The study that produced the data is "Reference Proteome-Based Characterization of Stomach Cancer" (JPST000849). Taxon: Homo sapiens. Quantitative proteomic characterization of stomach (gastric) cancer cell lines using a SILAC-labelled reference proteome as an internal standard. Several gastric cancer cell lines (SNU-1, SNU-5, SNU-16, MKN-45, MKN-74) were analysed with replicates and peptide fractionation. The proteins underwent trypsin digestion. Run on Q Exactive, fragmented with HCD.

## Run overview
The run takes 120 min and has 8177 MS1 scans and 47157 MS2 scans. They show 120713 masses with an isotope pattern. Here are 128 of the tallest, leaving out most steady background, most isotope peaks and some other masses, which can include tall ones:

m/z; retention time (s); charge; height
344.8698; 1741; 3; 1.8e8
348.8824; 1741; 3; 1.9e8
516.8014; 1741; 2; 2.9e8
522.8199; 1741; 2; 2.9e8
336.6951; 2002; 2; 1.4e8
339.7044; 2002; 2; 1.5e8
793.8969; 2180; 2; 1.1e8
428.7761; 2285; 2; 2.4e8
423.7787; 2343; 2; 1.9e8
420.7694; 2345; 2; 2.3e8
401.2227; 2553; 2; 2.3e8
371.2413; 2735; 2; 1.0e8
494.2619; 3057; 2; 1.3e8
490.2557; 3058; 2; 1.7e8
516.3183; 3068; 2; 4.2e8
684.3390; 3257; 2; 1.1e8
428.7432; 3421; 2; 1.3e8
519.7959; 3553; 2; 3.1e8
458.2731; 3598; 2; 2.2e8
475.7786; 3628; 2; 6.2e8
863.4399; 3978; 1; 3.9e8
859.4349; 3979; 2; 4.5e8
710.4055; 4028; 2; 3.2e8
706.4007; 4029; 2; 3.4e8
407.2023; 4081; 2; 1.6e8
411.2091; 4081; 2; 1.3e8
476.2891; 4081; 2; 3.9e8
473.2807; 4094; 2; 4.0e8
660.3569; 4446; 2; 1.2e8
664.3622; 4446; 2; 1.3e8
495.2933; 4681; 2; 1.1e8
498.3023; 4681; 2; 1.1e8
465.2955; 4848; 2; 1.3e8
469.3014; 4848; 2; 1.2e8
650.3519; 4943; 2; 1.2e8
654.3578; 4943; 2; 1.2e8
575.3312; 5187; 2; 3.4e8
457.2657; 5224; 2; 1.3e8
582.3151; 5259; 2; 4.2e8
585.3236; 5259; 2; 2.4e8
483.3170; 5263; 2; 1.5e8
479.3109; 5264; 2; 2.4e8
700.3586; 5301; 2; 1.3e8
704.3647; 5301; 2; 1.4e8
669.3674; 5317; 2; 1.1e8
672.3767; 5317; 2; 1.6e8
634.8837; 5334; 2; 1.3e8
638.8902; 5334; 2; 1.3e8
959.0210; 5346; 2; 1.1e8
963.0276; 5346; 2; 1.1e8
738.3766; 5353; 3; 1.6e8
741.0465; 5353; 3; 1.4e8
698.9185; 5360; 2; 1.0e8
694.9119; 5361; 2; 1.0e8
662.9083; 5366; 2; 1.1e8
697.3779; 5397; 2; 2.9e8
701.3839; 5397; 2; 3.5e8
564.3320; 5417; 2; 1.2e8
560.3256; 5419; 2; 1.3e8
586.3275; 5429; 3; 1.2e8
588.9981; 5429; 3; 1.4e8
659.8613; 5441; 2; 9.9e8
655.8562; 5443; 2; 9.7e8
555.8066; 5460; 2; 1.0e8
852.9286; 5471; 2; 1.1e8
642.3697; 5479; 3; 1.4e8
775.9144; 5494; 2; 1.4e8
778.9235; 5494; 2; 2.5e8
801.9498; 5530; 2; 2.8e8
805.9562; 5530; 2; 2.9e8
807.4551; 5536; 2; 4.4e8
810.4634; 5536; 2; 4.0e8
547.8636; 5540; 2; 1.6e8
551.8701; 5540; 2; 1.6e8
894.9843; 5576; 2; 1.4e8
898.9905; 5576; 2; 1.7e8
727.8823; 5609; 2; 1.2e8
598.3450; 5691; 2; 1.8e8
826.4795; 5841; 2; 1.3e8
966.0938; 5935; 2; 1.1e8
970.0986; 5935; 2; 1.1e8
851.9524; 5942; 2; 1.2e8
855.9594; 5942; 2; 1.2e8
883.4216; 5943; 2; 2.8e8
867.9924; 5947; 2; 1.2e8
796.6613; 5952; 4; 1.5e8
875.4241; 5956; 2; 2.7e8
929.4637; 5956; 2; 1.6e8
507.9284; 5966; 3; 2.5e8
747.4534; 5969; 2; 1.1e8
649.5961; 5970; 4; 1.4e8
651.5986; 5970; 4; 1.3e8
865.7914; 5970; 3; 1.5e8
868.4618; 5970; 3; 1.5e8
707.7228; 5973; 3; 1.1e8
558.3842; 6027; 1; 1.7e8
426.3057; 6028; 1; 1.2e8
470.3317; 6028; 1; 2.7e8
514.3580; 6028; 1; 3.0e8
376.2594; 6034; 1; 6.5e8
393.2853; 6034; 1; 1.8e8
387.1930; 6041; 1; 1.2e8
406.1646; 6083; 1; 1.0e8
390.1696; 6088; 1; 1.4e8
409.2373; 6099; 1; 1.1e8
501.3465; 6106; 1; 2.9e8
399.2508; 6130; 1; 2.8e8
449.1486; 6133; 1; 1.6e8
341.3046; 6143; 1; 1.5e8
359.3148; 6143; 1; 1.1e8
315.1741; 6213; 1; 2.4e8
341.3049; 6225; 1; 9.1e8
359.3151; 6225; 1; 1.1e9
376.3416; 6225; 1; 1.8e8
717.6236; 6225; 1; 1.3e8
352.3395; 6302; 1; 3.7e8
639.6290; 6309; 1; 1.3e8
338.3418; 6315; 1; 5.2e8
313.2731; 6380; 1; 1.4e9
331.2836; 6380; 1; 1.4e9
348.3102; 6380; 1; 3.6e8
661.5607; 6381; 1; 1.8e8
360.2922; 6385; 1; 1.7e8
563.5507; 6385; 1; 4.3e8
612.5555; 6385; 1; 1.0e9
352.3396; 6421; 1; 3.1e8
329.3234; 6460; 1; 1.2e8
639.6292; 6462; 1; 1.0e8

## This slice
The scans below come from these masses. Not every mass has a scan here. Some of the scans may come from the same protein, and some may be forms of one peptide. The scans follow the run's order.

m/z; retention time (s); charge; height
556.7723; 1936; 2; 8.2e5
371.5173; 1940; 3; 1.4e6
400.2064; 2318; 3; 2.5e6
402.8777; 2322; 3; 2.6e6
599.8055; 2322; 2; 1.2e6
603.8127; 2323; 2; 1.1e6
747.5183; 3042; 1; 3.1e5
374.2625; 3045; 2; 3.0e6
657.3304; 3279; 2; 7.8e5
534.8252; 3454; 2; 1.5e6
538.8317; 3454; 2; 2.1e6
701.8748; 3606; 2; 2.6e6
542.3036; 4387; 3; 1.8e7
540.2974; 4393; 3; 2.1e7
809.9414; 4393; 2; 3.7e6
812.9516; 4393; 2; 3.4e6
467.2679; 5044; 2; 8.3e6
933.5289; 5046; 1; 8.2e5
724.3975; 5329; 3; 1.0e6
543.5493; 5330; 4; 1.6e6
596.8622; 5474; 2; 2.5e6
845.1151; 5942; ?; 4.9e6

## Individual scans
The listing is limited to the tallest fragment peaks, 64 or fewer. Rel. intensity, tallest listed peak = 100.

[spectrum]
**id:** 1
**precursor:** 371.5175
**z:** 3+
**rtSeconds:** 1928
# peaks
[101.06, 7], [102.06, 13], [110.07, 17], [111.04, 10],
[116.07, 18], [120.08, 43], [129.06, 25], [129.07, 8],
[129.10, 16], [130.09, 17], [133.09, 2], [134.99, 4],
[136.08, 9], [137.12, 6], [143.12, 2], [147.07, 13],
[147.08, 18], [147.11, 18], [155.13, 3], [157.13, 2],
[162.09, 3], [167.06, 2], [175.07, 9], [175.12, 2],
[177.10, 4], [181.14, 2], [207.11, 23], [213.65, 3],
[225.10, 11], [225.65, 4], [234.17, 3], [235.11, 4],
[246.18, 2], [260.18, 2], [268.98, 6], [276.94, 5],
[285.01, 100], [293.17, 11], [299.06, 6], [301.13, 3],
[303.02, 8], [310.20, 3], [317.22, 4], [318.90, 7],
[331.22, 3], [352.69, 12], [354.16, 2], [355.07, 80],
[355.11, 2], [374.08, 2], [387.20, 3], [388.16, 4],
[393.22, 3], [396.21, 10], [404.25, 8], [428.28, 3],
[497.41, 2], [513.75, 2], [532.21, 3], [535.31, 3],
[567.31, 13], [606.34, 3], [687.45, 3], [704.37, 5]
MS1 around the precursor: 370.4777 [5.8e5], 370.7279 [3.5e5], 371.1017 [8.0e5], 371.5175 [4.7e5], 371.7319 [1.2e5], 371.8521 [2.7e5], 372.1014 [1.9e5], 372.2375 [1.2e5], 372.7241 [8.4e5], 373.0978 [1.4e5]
Assigned peaks: 147.11 = y1; 317.22 = y3; 404.25 = y4; 567.31 = y5; 704.37 = y6; 352.69 = y6++; 396.21 = y7++; 175.07 = b2; 129.10 = y1-H2O; 130.09 = y1-NH3; 387.20 = y7-H2O++; 147.08 = a2; 388.16 = internal-SHY; 110.07 = imm H; 120.08 = imm F; 136.08 = imm Y
Best candidate: SSFSHYSGLK
Match confidence: 99%
Protein: SERPINE1 mRNA-binding protein 1 (SERBP1, Q8NC51)

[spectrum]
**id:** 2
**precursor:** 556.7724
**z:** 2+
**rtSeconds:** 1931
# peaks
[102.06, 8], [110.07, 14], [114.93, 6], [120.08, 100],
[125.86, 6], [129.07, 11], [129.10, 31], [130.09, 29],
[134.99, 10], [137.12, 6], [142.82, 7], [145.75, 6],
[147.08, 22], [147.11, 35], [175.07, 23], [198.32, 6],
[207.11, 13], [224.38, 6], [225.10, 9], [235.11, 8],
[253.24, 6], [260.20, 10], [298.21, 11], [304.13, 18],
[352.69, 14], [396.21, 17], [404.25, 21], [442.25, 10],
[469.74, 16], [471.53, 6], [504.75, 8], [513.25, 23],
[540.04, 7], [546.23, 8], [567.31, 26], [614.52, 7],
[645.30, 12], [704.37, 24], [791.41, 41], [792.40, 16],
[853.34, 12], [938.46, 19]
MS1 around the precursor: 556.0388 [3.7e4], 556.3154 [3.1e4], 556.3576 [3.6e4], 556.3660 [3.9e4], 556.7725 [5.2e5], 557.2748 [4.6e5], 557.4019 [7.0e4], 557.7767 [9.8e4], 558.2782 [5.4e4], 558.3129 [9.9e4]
The same neutral mass as scan 1, at another charge and at about the same time. Recurring here: that scan's b2, y1, y4, y5, y6, y6++ and y7++.
Assigned peaks: 147.11 = y1; 260.20 = y2; 404.25 = y4; 567.31 = y5; 704.37 = y6; 352.69 = y6++; 791.41 = y7; 396.21 = y7++; 938.46 = y8; 469.74 = y8++; 513.25 = y9++; 175.07 = b2; 546.23 = b5; 853.34 = b8; 129.10 = y1-H2O; 130.09 = y1-NH3; 504.75 = y9-NH3++; 304.13 = b3-H2O; 147.08 = a2; 207.11 = internal-SF-CO; 225.10 = internal-SH; 235.11 = internal-SF; 110.07 = imm H; 120.08 = imm F
Best candidate: SSFSHYSGLK
Match confidence: 99%
Protein: SERPINE1 mRNA-binding protein 1 (SERBP1, Q8NC51)

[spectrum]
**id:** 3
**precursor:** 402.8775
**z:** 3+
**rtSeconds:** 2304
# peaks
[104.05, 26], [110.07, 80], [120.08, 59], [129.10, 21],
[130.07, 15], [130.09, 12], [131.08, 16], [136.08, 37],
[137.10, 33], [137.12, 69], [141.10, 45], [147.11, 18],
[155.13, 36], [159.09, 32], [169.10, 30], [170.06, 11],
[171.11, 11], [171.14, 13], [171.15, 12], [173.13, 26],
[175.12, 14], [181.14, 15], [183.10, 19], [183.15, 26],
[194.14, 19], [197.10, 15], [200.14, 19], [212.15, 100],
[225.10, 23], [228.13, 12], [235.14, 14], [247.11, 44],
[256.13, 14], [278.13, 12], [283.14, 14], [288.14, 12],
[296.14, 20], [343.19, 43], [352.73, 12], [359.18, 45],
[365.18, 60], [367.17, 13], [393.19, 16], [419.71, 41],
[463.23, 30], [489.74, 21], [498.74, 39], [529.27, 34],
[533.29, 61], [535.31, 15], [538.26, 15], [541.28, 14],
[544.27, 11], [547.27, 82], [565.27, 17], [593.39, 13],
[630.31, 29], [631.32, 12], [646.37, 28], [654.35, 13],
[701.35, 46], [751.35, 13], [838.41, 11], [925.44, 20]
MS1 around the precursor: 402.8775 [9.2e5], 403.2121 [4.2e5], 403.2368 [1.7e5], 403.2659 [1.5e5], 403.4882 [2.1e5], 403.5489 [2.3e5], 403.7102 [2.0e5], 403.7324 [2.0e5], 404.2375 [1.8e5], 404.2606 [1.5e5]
Assigned peaks: 155.13 = y1; 212.15 = y2; 343.19 = y3; 529.27 = y4; 630.31 = y5; 701.35 = y6; 838.41 = y7; 419.71 = y7++; 925.44 = y8; 463.23 = y8++; 498.74 = y9++; 547.27 = y10++; 365.18 = y10+++; 137.12 = y1-H2O; 194.14 = y2-H2O; 489.74 = y9-H2O++; 538.26 = y10-H2O++; 183.15 = a2; 141.10 = internal-PA-CO; 169.10 = internal-PA; 225.10 = internal-SH; 256.13 = internal-PAS; 278.13 = internal-ASH-H2O; 288.14 = internal-TW; 296.14 = internal-ASH; 367.17 = internal-ASHA; 393.19 = internal-PASH; 104.05 = imm M; 110.07 = imm H; 159.09 = imm W
Best candidate: LPASHATWMGK(+8)
Match confidence: 99%
Protein: Xaa-Pro dipeptidase (PEPD, P12955)

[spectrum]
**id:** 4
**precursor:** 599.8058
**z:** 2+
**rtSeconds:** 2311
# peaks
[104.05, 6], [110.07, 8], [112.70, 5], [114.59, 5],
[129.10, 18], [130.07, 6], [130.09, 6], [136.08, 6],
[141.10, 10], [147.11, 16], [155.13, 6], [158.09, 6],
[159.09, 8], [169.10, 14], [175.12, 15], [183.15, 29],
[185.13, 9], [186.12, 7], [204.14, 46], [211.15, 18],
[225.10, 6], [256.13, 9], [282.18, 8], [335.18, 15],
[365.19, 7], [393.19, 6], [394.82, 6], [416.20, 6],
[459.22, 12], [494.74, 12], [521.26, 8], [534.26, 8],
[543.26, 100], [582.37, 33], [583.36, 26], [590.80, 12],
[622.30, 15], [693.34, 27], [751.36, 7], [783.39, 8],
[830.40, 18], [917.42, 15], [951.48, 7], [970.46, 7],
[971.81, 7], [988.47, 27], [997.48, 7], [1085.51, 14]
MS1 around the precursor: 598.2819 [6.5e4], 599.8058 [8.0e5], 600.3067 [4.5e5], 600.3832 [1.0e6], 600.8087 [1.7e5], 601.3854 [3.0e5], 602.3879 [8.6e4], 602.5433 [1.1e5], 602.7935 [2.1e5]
Compared with scan 3, this peptide measures about 8.01 Da lighter. Moved by the same mass: scan 3's y1 to 147.11, y2 to 204.14, y3 to 335.18, y4 to 521.26, y5 to 622.30.
Assigned peaks: 147.11 = y1; 204.14 = y2; 335.18 = y3; 521.26 = y4; 622.30 = y5; 693.34 = y6; 830.40 = y7; 459.22 = y8++; 988.47 = y9; 494.74 = y9++; 1085.51 = y10; 543.26 = y10++; 211.15 = b2; 282.18 = b3; 129.10 = y1-H2O; 130.09 = y1-NH3; 186.12 = y2-H2O; 970.46 = y9-H2O; 534.26 = y10-H2O++; 183.15 = a2; 590.80 = precursor-H2O++; 141.10 = internal-PA-CO; 169.10 = internal-PA; 225.10 = internal-SH; 256.13 = internal-PAS; 393.19 = internal-PASH; 104.05 = imm M; 110.07 = imm H; 159.09 = imm W
Best candidate: LPASHATWMGK
Match confidence: 99%
Protein: Xaa-Pro dipeptidase (PEPD, P12955)

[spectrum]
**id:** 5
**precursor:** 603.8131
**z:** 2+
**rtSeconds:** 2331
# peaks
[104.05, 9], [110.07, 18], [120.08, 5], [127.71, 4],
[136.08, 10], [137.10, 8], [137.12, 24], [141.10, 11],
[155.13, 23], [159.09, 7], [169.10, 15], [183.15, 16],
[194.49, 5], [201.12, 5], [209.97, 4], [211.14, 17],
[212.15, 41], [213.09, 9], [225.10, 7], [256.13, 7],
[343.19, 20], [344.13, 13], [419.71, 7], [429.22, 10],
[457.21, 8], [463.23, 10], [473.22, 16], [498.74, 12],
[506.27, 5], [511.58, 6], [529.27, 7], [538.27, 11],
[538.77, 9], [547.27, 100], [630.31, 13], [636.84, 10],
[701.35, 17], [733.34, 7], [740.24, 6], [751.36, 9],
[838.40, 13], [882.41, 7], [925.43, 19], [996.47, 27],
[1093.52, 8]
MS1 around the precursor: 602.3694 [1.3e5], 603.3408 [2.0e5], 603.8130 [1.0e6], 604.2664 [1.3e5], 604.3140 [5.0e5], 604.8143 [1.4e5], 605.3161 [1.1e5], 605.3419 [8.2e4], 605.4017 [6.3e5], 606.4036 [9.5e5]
Same neutral mass as scan 3, at another charge and at about the same time. Shared peaks include that scan's y5, y6, y7, y7++, y8, y8++, y9++ and y10++.
Assigned peaks: 155.13 = y1; 212.15 = y2; 343.19 = y3; 529.27 = y4; 630.31 = y5; 701.35 = y6; 838.40 = y7; 419.71 = y7++; 925.43 = y8; 463.23 = y8++; 996.47 = y9; 498.74 = y9++; 1093.52 = y10; 547.27 = y10++; 211.14 = b2; 506.27 = b5; 137.12 = y1-H2O; 538.27 = y10-H2O++; 538.77 = y10-NH3++; 183.15 = a2; 141.10 = internal-PA-CO; 169.10 = internal-PA; 225.10 = internal-SH; 256.13 = internal-PAS; 104.05 = imm M; 110.07 = imm H; 159.09 = imm W
Best candidate: LPASHATWMGK(+8)
Match confidence: 99%
Protein: Xaa-Pro dipeptidase (PEPD, P12955)

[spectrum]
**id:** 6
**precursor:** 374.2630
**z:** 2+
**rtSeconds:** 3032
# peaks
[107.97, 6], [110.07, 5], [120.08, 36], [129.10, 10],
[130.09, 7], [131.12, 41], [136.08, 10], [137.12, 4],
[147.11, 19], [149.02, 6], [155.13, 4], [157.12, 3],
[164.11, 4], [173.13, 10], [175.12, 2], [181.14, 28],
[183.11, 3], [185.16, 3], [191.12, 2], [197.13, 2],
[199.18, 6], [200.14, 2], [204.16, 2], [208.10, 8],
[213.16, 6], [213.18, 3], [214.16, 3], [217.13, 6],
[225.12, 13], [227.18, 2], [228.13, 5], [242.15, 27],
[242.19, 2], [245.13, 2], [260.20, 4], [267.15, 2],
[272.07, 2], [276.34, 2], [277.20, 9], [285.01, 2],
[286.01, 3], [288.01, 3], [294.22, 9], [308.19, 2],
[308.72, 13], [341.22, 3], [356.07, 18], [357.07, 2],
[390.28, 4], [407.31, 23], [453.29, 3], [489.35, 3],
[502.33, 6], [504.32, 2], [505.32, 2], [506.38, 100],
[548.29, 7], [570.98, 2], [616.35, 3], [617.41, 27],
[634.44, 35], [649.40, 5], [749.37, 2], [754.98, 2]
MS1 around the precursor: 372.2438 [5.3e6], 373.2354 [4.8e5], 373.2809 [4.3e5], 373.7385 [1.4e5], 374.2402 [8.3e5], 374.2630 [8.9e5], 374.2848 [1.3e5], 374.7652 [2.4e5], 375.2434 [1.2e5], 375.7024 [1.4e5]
Assigned peaks: 181.14 = y1; 294.22 = y2; 407.31 = y3; 506.38 = y4; 634.44 = y6; 242.15 = b3; 341.22 = b4; 164.11 = y1-NH3; 277.20 = y2-NH3; 390.28 = y3-NH3; 489.35 = y4-NH3; 617.41 = y6-NH3; 214.16 = a3; 185.16 = internal-VI-CO; 199.18 = internal-IL-CO; 213.16 = internal-VI; 227.18 = internal-IL; 228.13 = internal-GAV
Best candidate: LGAVILR(+6)
Match confidence: 99%
Protein: Polycystin-1 (PKD1, P98161)

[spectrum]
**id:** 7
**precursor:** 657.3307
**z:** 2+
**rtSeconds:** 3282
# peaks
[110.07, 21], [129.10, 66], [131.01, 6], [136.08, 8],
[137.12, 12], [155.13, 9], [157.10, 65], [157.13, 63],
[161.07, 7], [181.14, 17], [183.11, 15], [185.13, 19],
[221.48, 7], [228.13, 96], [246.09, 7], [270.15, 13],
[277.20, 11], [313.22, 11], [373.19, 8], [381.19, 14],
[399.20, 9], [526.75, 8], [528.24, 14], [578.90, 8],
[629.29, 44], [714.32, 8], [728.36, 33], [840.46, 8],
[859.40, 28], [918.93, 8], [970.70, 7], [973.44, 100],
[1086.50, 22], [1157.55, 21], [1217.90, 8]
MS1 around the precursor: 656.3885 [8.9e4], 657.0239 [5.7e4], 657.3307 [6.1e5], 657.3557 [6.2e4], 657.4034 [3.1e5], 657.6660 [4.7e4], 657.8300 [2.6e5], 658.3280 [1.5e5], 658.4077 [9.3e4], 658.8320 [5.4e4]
Assigned peaks: 155.13 = y1; 270.15 = y2; 399.20 = y3; 528.24 = y4; 629.29 = y5; 728.36 = y6; 859.40 = y7; 973.44 = y8; 1157.55 = y10; 157.10 = b2; 228.13 = b3; 137.12 = y1-H2O; 381.19 = y3-H2O; 129.10 = a2; 157.13 = internal-AI-CO; 185.13 = internal-AI; 246.09 = internal-NM
Best candidate: GVAINMVTEEDK(+8)
Match confidence: 99%
Protein: Eukaryotic initiation factor 4A-I (EIF4A1, P60842)

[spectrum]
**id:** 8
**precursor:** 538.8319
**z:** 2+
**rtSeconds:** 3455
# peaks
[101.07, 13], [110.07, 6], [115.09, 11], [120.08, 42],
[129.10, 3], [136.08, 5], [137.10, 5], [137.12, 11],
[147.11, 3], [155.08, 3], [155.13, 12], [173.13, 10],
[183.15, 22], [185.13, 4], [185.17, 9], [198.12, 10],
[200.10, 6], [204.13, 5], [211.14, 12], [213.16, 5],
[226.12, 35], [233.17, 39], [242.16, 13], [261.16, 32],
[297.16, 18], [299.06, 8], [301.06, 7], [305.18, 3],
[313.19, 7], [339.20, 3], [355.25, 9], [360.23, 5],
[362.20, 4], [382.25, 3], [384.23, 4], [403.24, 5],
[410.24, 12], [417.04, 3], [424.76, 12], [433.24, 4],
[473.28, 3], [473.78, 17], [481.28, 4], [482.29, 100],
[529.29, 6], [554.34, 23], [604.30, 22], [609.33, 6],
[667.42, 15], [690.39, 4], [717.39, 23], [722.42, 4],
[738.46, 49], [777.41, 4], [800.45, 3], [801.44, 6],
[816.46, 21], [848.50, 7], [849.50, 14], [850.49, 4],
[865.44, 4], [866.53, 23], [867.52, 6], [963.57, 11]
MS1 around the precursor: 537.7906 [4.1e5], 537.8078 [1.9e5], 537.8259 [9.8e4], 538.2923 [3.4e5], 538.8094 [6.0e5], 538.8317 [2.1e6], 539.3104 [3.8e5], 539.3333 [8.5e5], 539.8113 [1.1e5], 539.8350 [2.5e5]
Assigned peaks: 155.13 = y1; 242.16 = y2; 355.25 = y3; 554.34 = y5; 667.42 = y6; 738.46 = y7; 866.53 = y8; 963.57 = y9; 482.29 = y9++; 211.14 = b2; 339.20 = b3; 410.24 = b4; 722.42 = b7; 137.12 = y1-H2O; 849.50 = y8-NH3; 424.76 = y8-H2O++; 473.28 = y9-H2O++; 473.78 = y9-NH3++; 183.15 = a2; 382.25 = a4; 185.13 = internal-AI; 198.12 = internal-PQ-CO; 200.10 = internal-QA; 226.12 = internal-PQ; 297.16 = internal-PQA; 313.19 = internal-QAI; 384.23 = internal-QAIA; 481.28 = internal-PQAIA; 609.33 = internal-PQAIAQ; 101.07 = imm Q
Best candidate: IPQAIAQLSK(+8)
Match confidence: 99%
Protein: NADH dehydrogenase [ubiquinone] 1 alpha subcomplex subunit 9, mitochondrial (NDUFA9, Q16795)

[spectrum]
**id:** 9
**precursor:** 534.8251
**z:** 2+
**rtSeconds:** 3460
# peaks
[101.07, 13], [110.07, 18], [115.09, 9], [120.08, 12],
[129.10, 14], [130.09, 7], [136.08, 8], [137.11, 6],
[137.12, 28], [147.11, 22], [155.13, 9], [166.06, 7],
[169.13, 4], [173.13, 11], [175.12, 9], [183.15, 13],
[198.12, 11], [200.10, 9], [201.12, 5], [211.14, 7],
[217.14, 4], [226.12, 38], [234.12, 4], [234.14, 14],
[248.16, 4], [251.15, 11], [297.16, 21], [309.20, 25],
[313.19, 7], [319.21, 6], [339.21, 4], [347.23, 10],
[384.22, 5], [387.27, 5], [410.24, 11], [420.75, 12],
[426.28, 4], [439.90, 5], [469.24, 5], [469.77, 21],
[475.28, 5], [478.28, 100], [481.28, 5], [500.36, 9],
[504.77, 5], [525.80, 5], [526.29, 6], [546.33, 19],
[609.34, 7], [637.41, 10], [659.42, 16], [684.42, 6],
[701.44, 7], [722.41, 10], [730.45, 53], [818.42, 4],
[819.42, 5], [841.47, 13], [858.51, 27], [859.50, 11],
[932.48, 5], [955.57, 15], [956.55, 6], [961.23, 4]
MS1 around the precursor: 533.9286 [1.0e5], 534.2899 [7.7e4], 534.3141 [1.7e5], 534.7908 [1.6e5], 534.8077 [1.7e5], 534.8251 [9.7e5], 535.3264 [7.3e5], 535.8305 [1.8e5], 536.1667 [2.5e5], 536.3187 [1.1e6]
Compared with scan 8, this peptide measures about 8.01 Da lighter. Recurring here: that scan's b2, b3, b4 and b7. Shifted by that mass: scan 8's y1 to 147.11, y2 to 234.14, y3 to 347.23, y5 to 546.33, y6 to 659.42.
Assigned peaks: 147.11 = y1; 234.14 = y2; 347.23 = y3; 475.28 = y4; 546.33 = y5; 659.42 = y6; 730.45 = y7; 858.51 = y8; 955.57 = y9; 478.28 = y9++; 211.14 = b2; 339.21 = b3; 410.24 = b4; 722.41 = b7; 129.10 = y1-H2O; 130.09 = y1-NH3; 841.47 = y8-NH3; 420.75 = y8-H2O++; 469.77 = y9-NH3++; 183.15 = a2; 173.13 = internal-LS-CO; 198.12 = internal-PQ-CO; 200.10 = internal-QA; 201.12 = internal-LS; 226.12 = internal-PQ; 297.16 = internal-PQA; 313.19 = internal-QAI; 384.22 = internal-QAIA; 426.28 = internal-IAQL; 481.28 = internal-PQAIA; 609.34 = internal-PQAIAQ; 101.07 = imm Q
Best candidate: IPQAIAQLSK
Match confidence: 99%
Protein: NADH dehydrogenase [ubiquinone] 1 alpha subcomplex subunit 9, mitochondrial (NDUFA9, Q16795)

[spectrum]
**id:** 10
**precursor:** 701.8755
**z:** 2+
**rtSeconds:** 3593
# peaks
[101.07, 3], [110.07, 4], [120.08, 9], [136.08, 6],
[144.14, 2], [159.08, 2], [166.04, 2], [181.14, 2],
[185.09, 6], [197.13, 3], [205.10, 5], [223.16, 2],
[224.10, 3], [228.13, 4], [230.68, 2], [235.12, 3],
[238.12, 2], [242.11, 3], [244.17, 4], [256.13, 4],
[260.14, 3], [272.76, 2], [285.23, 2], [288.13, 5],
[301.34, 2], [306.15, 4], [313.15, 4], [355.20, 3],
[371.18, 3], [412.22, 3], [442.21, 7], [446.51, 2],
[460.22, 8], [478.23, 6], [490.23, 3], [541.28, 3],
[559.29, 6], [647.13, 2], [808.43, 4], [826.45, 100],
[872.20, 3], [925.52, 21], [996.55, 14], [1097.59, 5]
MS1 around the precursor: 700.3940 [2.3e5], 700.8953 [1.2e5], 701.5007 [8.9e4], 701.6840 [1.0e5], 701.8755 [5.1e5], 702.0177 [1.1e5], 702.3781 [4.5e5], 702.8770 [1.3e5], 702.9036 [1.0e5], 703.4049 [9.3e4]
Assigned peaks: 181.14 = y1; 826.45 = y7; 925.52 = y8; 996.55 = y9; 205.10 = b2; 306.15 = b3; 478.23 = b5; 288.13 = b3-H2O; 460.22 = b5-H2O; 559.29 = b6-H2O; 159.08 = internal-GT; 197.13 = internal-VP; 228.13 = internal-QV; 490.23 = internal-PTYQ; 101.07 = imm Q; 120.08 = imm F; 136.08 = imm Y
Best candidate: FGTTAVPTYQVGR(+6)
Match confidence: 99%
Protein: Pseudouridylate synthase 7 homolog (PUS7, Q96PZ0)

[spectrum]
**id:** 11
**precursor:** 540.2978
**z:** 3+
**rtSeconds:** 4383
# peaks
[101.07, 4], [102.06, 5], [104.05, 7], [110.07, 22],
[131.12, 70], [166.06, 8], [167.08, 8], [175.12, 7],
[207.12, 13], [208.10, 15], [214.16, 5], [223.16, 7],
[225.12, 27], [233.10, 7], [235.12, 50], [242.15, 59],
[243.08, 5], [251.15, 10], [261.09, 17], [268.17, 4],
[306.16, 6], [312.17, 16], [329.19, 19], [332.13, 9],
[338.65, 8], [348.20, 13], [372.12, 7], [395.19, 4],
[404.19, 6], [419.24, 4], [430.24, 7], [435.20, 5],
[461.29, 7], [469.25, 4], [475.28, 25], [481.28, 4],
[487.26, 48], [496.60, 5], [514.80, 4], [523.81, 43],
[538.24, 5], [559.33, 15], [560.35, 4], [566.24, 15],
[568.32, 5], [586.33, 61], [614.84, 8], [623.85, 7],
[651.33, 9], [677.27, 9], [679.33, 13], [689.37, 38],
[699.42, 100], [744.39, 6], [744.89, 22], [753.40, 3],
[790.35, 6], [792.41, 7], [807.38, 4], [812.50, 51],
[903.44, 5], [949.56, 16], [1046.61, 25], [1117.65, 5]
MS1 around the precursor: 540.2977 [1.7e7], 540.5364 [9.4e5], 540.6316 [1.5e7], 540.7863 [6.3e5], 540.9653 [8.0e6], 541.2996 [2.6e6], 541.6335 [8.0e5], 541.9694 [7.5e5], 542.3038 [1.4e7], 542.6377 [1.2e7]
Assigned peaks: 175.12 = y1; 329.19 = y3; 430.24 = y4; 487.26 = y5; 586.33 = y6; 699.42 = y7; 812.50 = y8; 949.56 = y9; 475.28 = y9++; 1046.61 = y10; 523.81 = y10++; 1117.65 = y11; 559.33 = y11++; 623.85 = y12++; 689.37 = y13++; 753.40 = y14++; 242.15 = b2; 807.38 = b7; 404.19 = b7++; 312.17 = y3-NH3; 469.25 = y5-H2O; 568.32 = y6-H2O; 514.80 = y10-H2O++; 614.84 = y12-H2O++; 744.39 = y14-H2O++; 744.89 = y14-NH3++; 225.12 = b2-NH3; 790.35 = b7-NH3; 395.19 = b7-H2O++; 903.44 = b8-NH3; 214.16 = a2; 207.12 = internal-PH-CO; 223.16 = internal-HI-CO; 233.10 = internal-ME-CO; 235.12 = internal-PH; 243.08 = internal-ME-H2O; 251.15 = internal-HI; 261.09 = internal-ME; 306.16 = internal-APH; 332.13 = internal-MEA; 348.20 = internal-PHI; 419.24 = internal-APHI; 435.20 = internal-EAPH; 461.29 = internal-PHII; 560.35 = internal-PHIIV; 101.07 = imm Q; 102.06 = imm E; 104.05 = imm M; 110.07 = imm H
Best candidate: LQMEAPHIIVGTPGR
Match confidence: 99%
Protein: Eukaryotic initiation factor 4A-I (EIF4A1, P60842)

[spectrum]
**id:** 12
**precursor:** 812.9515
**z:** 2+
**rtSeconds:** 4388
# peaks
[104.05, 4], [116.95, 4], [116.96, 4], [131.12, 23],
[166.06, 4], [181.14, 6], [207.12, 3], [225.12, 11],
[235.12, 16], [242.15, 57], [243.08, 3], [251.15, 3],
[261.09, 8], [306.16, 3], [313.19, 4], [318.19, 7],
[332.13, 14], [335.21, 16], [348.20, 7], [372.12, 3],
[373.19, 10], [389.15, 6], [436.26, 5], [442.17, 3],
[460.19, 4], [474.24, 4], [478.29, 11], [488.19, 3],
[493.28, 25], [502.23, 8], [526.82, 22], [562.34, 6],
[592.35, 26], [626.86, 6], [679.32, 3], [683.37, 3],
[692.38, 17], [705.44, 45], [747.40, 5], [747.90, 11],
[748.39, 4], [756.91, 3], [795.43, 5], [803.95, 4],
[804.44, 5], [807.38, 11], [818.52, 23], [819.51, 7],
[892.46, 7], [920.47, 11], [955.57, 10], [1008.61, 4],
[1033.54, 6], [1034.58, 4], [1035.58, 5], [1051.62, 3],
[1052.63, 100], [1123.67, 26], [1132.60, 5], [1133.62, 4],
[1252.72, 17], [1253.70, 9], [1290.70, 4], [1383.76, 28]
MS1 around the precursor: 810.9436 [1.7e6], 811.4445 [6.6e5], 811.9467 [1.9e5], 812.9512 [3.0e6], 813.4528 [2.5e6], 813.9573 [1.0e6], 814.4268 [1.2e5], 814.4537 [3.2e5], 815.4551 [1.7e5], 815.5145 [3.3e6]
Against scan 11, this peptide measures about 6.02 Da heavier. The peaks in common include that scan's b2 and b7. Moved by the same mass: scan 11's y1 to 181.14, y3 to 335.21, y4 to 436.26, y5 to 493.28, y6 to 592.35.
Assigned peaks: 181.14 = y1; 335.21 = y3; 436.26 = y4; 493.28 = y5; 592.35 = y6; 705.44 = y7; 818.52 = y8; 955.57 = y9; 478.29 = y9++; 1052.63 = y10; 526.82 = y10++; 1123.67 = y11; 562.34 = y11++; 1252.72 = y12; 626.86 = y12++; 1383.76 = y13; 692.38 = y13++; 242.15 = b2; 373.19 = b3; 502.23 = b4; 807.38 = b7; 920.47 = b8; 1033.54 = b9; 1290.70 = b12; 318.19 = y3-NH3; 683.37 = y13-H2O++; 747.40 = y14-H2O++; 747.90 = y14-NH3++; 225.12 = b2-NH3; 474.24 = a4; 803.95 = precursor-H2O++; 804.44 = precursor-NH3++; 207.12 = internal-PH-CO; 235.12 = internal-PH; 243.08 = internal-ME-H2O; 251.15 = internal-HI; 261.09 = internal-ME; 306.16 = internal-APH; 332.13 = internal-MEA; 348.20 = internal-PHI; 389.15 = internal-QME; 460.19 = internal-QMEA; 104.05 = imm M
Best candidate: LQMEAPHIIVGTPGR(+6)
Match confidence: 99%
Protein: Eukaryotic initiation factor 4A-I (EIF4A1, P60842)

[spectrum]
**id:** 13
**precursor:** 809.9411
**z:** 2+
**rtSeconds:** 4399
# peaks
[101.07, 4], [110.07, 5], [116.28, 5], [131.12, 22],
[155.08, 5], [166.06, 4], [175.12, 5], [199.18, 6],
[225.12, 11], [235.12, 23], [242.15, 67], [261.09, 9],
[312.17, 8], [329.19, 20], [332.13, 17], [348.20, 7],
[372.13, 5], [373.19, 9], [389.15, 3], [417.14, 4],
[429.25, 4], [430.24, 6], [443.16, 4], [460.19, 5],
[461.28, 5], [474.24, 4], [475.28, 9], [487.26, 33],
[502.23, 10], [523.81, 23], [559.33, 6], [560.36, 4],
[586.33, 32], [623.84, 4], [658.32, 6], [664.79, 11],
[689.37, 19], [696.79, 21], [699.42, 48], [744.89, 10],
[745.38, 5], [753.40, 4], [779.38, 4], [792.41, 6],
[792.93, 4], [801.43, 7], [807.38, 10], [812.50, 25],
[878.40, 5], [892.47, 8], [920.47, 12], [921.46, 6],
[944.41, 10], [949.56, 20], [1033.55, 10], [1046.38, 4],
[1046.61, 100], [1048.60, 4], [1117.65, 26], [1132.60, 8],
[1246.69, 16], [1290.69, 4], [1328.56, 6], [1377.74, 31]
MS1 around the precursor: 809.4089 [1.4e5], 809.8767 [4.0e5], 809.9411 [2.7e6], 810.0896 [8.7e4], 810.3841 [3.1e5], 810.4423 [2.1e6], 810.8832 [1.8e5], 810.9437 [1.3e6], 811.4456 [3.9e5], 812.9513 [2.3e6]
Same neutral mass as scan 11, in a different charge state and at about the same time. Recurring here: scan 11's y9++, y10, y10++, y11, y11++, y12++, y13++ and y14++.
Assigned peaks: 175.12 = y1; 329.19 = y3; 430.24 = y4; 487.26 = y5; 586.33 = y6; 699.42 = y7; 812.50 = y8; 949.56 = y9; 475.28 = y9++; 1046.61 = y10; 523.81 = y10++; 1117.65 = y11; 559.33 = y11++; 1246.69 = y12; 623.84 = y12++; 1377.74 = y13; 689.37 = y13++; 753.40 = y14++; 242.15 = b2; 373.19 = b3; 502.23 = b4; 807.38 = b7; 920.47 = b8; 1033.55 = b9; 1132.60 = b10; 1290.69 = b12; 312.17 = y3-NH3; 744.89 = y14-NH3++; 225.12 = b2-NH3; 474.24 = a4; 892.47 = a8; 801.43 = precursor-NH3++; 155.08 = internal-PG; 235.12 = internal-PH; 261.09 = internal-ME; 332.13 = internal-MEA; 348.20 = internal-PHI; 389.15 = internal-QME; 460.19 = internal-QMEA; 461.28 = internal-PHII; 560.36 = internal-PHIIV; 101.07 = imm Q; 110.07 = imm H
Best candidate: LQMEAPHIIVGTPGR
Match confidence: 99%
Protein: Eukaryotic initiation factor 4A-I (EIF4A1, P60842)

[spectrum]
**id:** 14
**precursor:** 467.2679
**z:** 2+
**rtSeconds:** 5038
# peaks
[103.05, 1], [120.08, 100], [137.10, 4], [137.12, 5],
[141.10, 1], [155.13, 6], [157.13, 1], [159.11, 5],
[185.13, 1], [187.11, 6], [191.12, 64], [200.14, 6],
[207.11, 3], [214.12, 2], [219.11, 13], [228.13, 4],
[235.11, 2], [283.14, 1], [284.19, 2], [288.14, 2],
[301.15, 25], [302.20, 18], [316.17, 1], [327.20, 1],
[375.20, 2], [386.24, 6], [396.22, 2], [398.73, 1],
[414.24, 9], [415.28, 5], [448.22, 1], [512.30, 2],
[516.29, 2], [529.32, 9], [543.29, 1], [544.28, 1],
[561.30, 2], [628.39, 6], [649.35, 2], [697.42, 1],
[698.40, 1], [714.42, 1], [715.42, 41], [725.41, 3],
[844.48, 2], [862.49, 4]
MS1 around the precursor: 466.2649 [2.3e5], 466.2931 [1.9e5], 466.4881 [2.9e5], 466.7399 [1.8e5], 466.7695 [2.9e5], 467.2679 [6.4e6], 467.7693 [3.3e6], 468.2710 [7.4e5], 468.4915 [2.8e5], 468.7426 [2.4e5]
Assigned peaks: 155.13 = y1; 302.20 = y2; 415.28 = y3; 529.32 = y4; 628.39 = y5; 715.42 = y6; 862.49 = y7; 219.11 = b2; 137.12 = y1-H2O; 284.19 = y2-H2O; 512.30 = y4-NH3; 697.42 = y6-H2O; 698.40 = y6-NH3; 844.48 = y7-H2O; 288.14 = b3-H2O; 191.12 = a2; 159.11 = internal-SV-CO; 187.11 = internal-SV; 200.14 = internal-NI-CO; 207.11 = internal-FS-CO; 214.12 = internal-VN; 228.13 = internal-NI; 235.11 = internal-FS; 283.14 = internal-SVN-H2O; 301.15 = internal-SVN; 327.20 = internal-VNI; 375.20 = internal-NIF; 414.24 = internal-SVNI; 448.22 = internal-FSVN; 120.08 = imm F
Best candidate: AFSVNIFK(+8)
Match confidence: 99%
Protein: Lysosome-associated membrane glycoprotein 1 (LAMP1, P11279)

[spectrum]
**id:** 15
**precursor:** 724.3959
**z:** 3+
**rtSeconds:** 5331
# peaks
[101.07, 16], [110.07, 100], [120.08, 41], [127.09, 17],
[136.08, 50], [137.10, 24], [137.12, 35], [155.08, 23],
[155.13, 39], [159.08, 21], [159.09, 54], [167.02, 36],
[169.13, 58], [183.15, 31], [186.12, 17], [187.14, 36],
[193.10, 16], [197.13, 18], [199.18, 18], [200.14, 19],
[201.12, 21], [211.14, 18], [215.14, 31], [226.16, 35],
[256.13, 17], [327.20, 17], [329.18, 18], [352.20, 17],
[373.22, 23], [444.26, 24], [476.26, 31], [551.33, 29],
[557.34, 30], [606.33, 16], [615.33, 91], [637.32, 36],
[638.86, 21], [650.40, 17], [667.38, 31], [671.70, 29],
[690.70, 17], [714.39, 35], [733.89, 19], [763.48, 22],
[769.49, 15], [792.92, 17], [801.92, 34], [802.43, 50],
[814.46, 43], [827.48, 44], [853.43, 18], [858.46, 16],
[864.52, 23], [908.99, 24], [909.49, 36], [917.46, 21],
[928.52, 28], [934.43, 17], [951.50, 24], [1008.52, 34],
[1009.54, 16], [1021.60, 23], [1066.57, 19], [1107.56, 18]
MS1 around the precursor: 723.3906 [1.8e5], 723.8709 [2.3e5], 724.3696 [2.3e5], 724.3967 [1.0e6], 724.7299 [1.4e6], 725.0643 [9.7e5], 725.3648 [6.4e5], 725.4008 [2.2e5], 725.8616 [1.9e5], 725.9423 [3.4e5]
Assigned peaks: 155.13 = y1; 226.16 = y2; 667.38 = y6; 814.46 = y7; 951.50 = y8; 476.26 = y8++; 801.92 = y14++; 858.46 = y15++; 908.99 = y16++; 671.70 = y18+++; 159.08 = b2; 256.13 = b3; 1107.56 = b11; 137.12 = y1-H2O; 792.92 = y14-H2O++; 551.33 = b6-H2O; 352.20 = internal-TLH; 101.07 = imm Q; 110.07 = imm H; 120.08 = imm F; 802.43 = y14++ iso1; 909.49 = y16++ iso1
Best candidate: TGPVTLHTQTAIHFAEQIAK(+8)
Match confidence: 99%
Protein: RNA 3'-terminal phosphate cyclase (RTCA, O00442)

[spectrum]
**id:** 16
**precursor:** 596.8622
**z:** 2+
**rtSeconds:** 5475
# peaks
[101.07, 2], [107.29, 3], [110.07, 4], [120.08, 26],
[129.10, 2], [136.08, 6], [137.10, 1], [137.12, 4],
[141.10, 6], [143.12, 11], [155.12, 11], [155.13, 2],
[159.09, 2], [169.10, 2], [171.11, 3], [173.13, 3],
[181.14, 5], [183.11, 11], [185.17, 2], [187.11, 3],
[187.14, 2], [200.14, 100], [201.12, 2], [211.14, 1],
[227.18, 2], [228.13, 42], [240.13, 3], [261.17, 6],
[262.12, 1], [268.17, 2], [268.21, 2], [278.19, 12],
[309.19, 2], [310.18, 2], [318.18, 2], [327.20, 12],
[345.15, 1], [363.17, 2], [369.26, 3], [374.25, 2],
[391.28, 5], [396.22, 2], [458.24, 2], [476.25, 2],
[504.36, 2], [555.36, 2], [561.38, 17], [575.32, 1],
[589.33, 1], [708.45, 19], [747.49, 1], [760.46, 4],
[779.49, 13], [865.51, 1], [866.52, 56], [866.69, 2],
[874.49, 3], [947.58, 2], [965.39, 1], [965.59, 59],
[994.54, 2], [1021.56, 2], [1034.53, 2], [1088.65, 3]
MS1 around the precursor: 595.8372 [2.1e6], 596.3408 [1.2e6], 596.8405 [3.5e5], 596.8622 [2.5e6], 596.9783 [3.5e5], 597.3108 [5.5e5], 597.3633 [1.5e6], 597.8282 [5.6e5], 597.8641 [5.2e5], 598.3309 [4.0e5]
Assigned peaks: 181.14 = y1; 278.19 = y2; 391.28 = y3; 504.36 = y4; 561.38 = y5; 708.45 = y6; 779.49 = y7; 866.52 = y8; 965.59 = y9; 228.13 = b2; 327.20 = b3; 261.17 = y2-NH3; 374.25 = y3-NH3; 947.58 = y9-H2O; 309.19 = b3-H2O; 310.18 = b3-NH3; 396.22 = b4-H2O; 200.14 = a2; 143.12 = internal-GI-CO; 169.10 = internal-VS-H2O; 171.11 = internal-GI; 187.11 = internal-VS; 211.14 = internal-IP; 227.18 = internal-II; 318.18 = internal-FGI; 363.17 = internal-SAFG; 120.08 = imm F
Best candidate: NIVSAFGIIPR(+6)
Match confidence: 99%
Protein: Pseudouridylate synthase 7 homolog (PUS7, Q96PZ0)

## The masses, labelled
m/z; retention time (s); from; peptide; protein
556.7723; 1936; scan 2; SSFSHYSGLK; SERBP1
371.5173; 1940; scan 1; SSFSHYSGLK; SERBP1
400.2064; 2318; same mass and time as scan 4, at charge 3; LPASHATWMGK; PEPD
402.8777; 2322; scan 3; LPASHATWMGK(+8); PEPD
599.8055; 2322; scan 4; LPASHATWMGK; PEPD
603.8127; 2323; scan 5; LPASHATWMGK(+8); PEPD
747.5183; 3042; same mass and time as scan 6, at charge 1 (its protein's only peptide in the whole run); LGAVILR(+6); PKD1 (rests on one peptide)
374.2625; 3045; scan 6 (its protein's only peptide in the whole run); LGAVILR(+6); PKD1 (rests on one peptide)
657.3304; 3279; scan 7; GVAINMVTEEDK(+8); EIF4A1
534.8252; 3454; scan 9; IPQAIAQLSK; NDUFA9
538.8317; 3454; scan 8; IPQAIAQLSK(+8); NDUFA9
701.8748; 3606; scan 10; FGTTAVPTYQVGR(+6); PUS7
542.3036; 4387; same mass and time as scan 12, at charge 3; LQMEAPHIIVGTPGR(+6); EIF4A1
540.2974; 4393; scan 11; LQMEAPHIIVGTPGR; EIF4A1
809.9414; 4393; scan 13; LQMEAPHIIVGTPGR; EIF4A1
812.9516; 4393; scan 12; LQMEAPHIIVGTPGR(+6); EIF4A1
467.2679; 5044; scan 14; AFSVNIFK(+8); LAMP1
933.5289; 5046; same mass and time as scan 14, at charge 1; AFSVNIFK(+8); LAMP1
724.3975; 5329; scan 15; TGPVTLHTQTAIHFAEQIAK(+8); RTCA
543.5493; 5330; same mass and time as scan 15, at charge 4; TGPVTLHTQTAIHFAEQIAK(+8); RTCA
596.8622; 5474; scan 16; NIVSAFGIIPR(+6); PUS7
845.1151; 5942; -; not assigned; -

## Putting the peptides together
- Scans 7, 11, 12 and 13: 2 peptides of Eukaryotic initiation factor 4A-I (EIF4A1, P60842). These scans cover residues 147-161 and 370-381 of its 406 residues.
- Scans 10 and 16: 2 peptides of Pseudouridylate synthase 7 homolog (PUS7, Q96PZ0). These scans cover residues 380-392 and 459-469 of its 661 residues.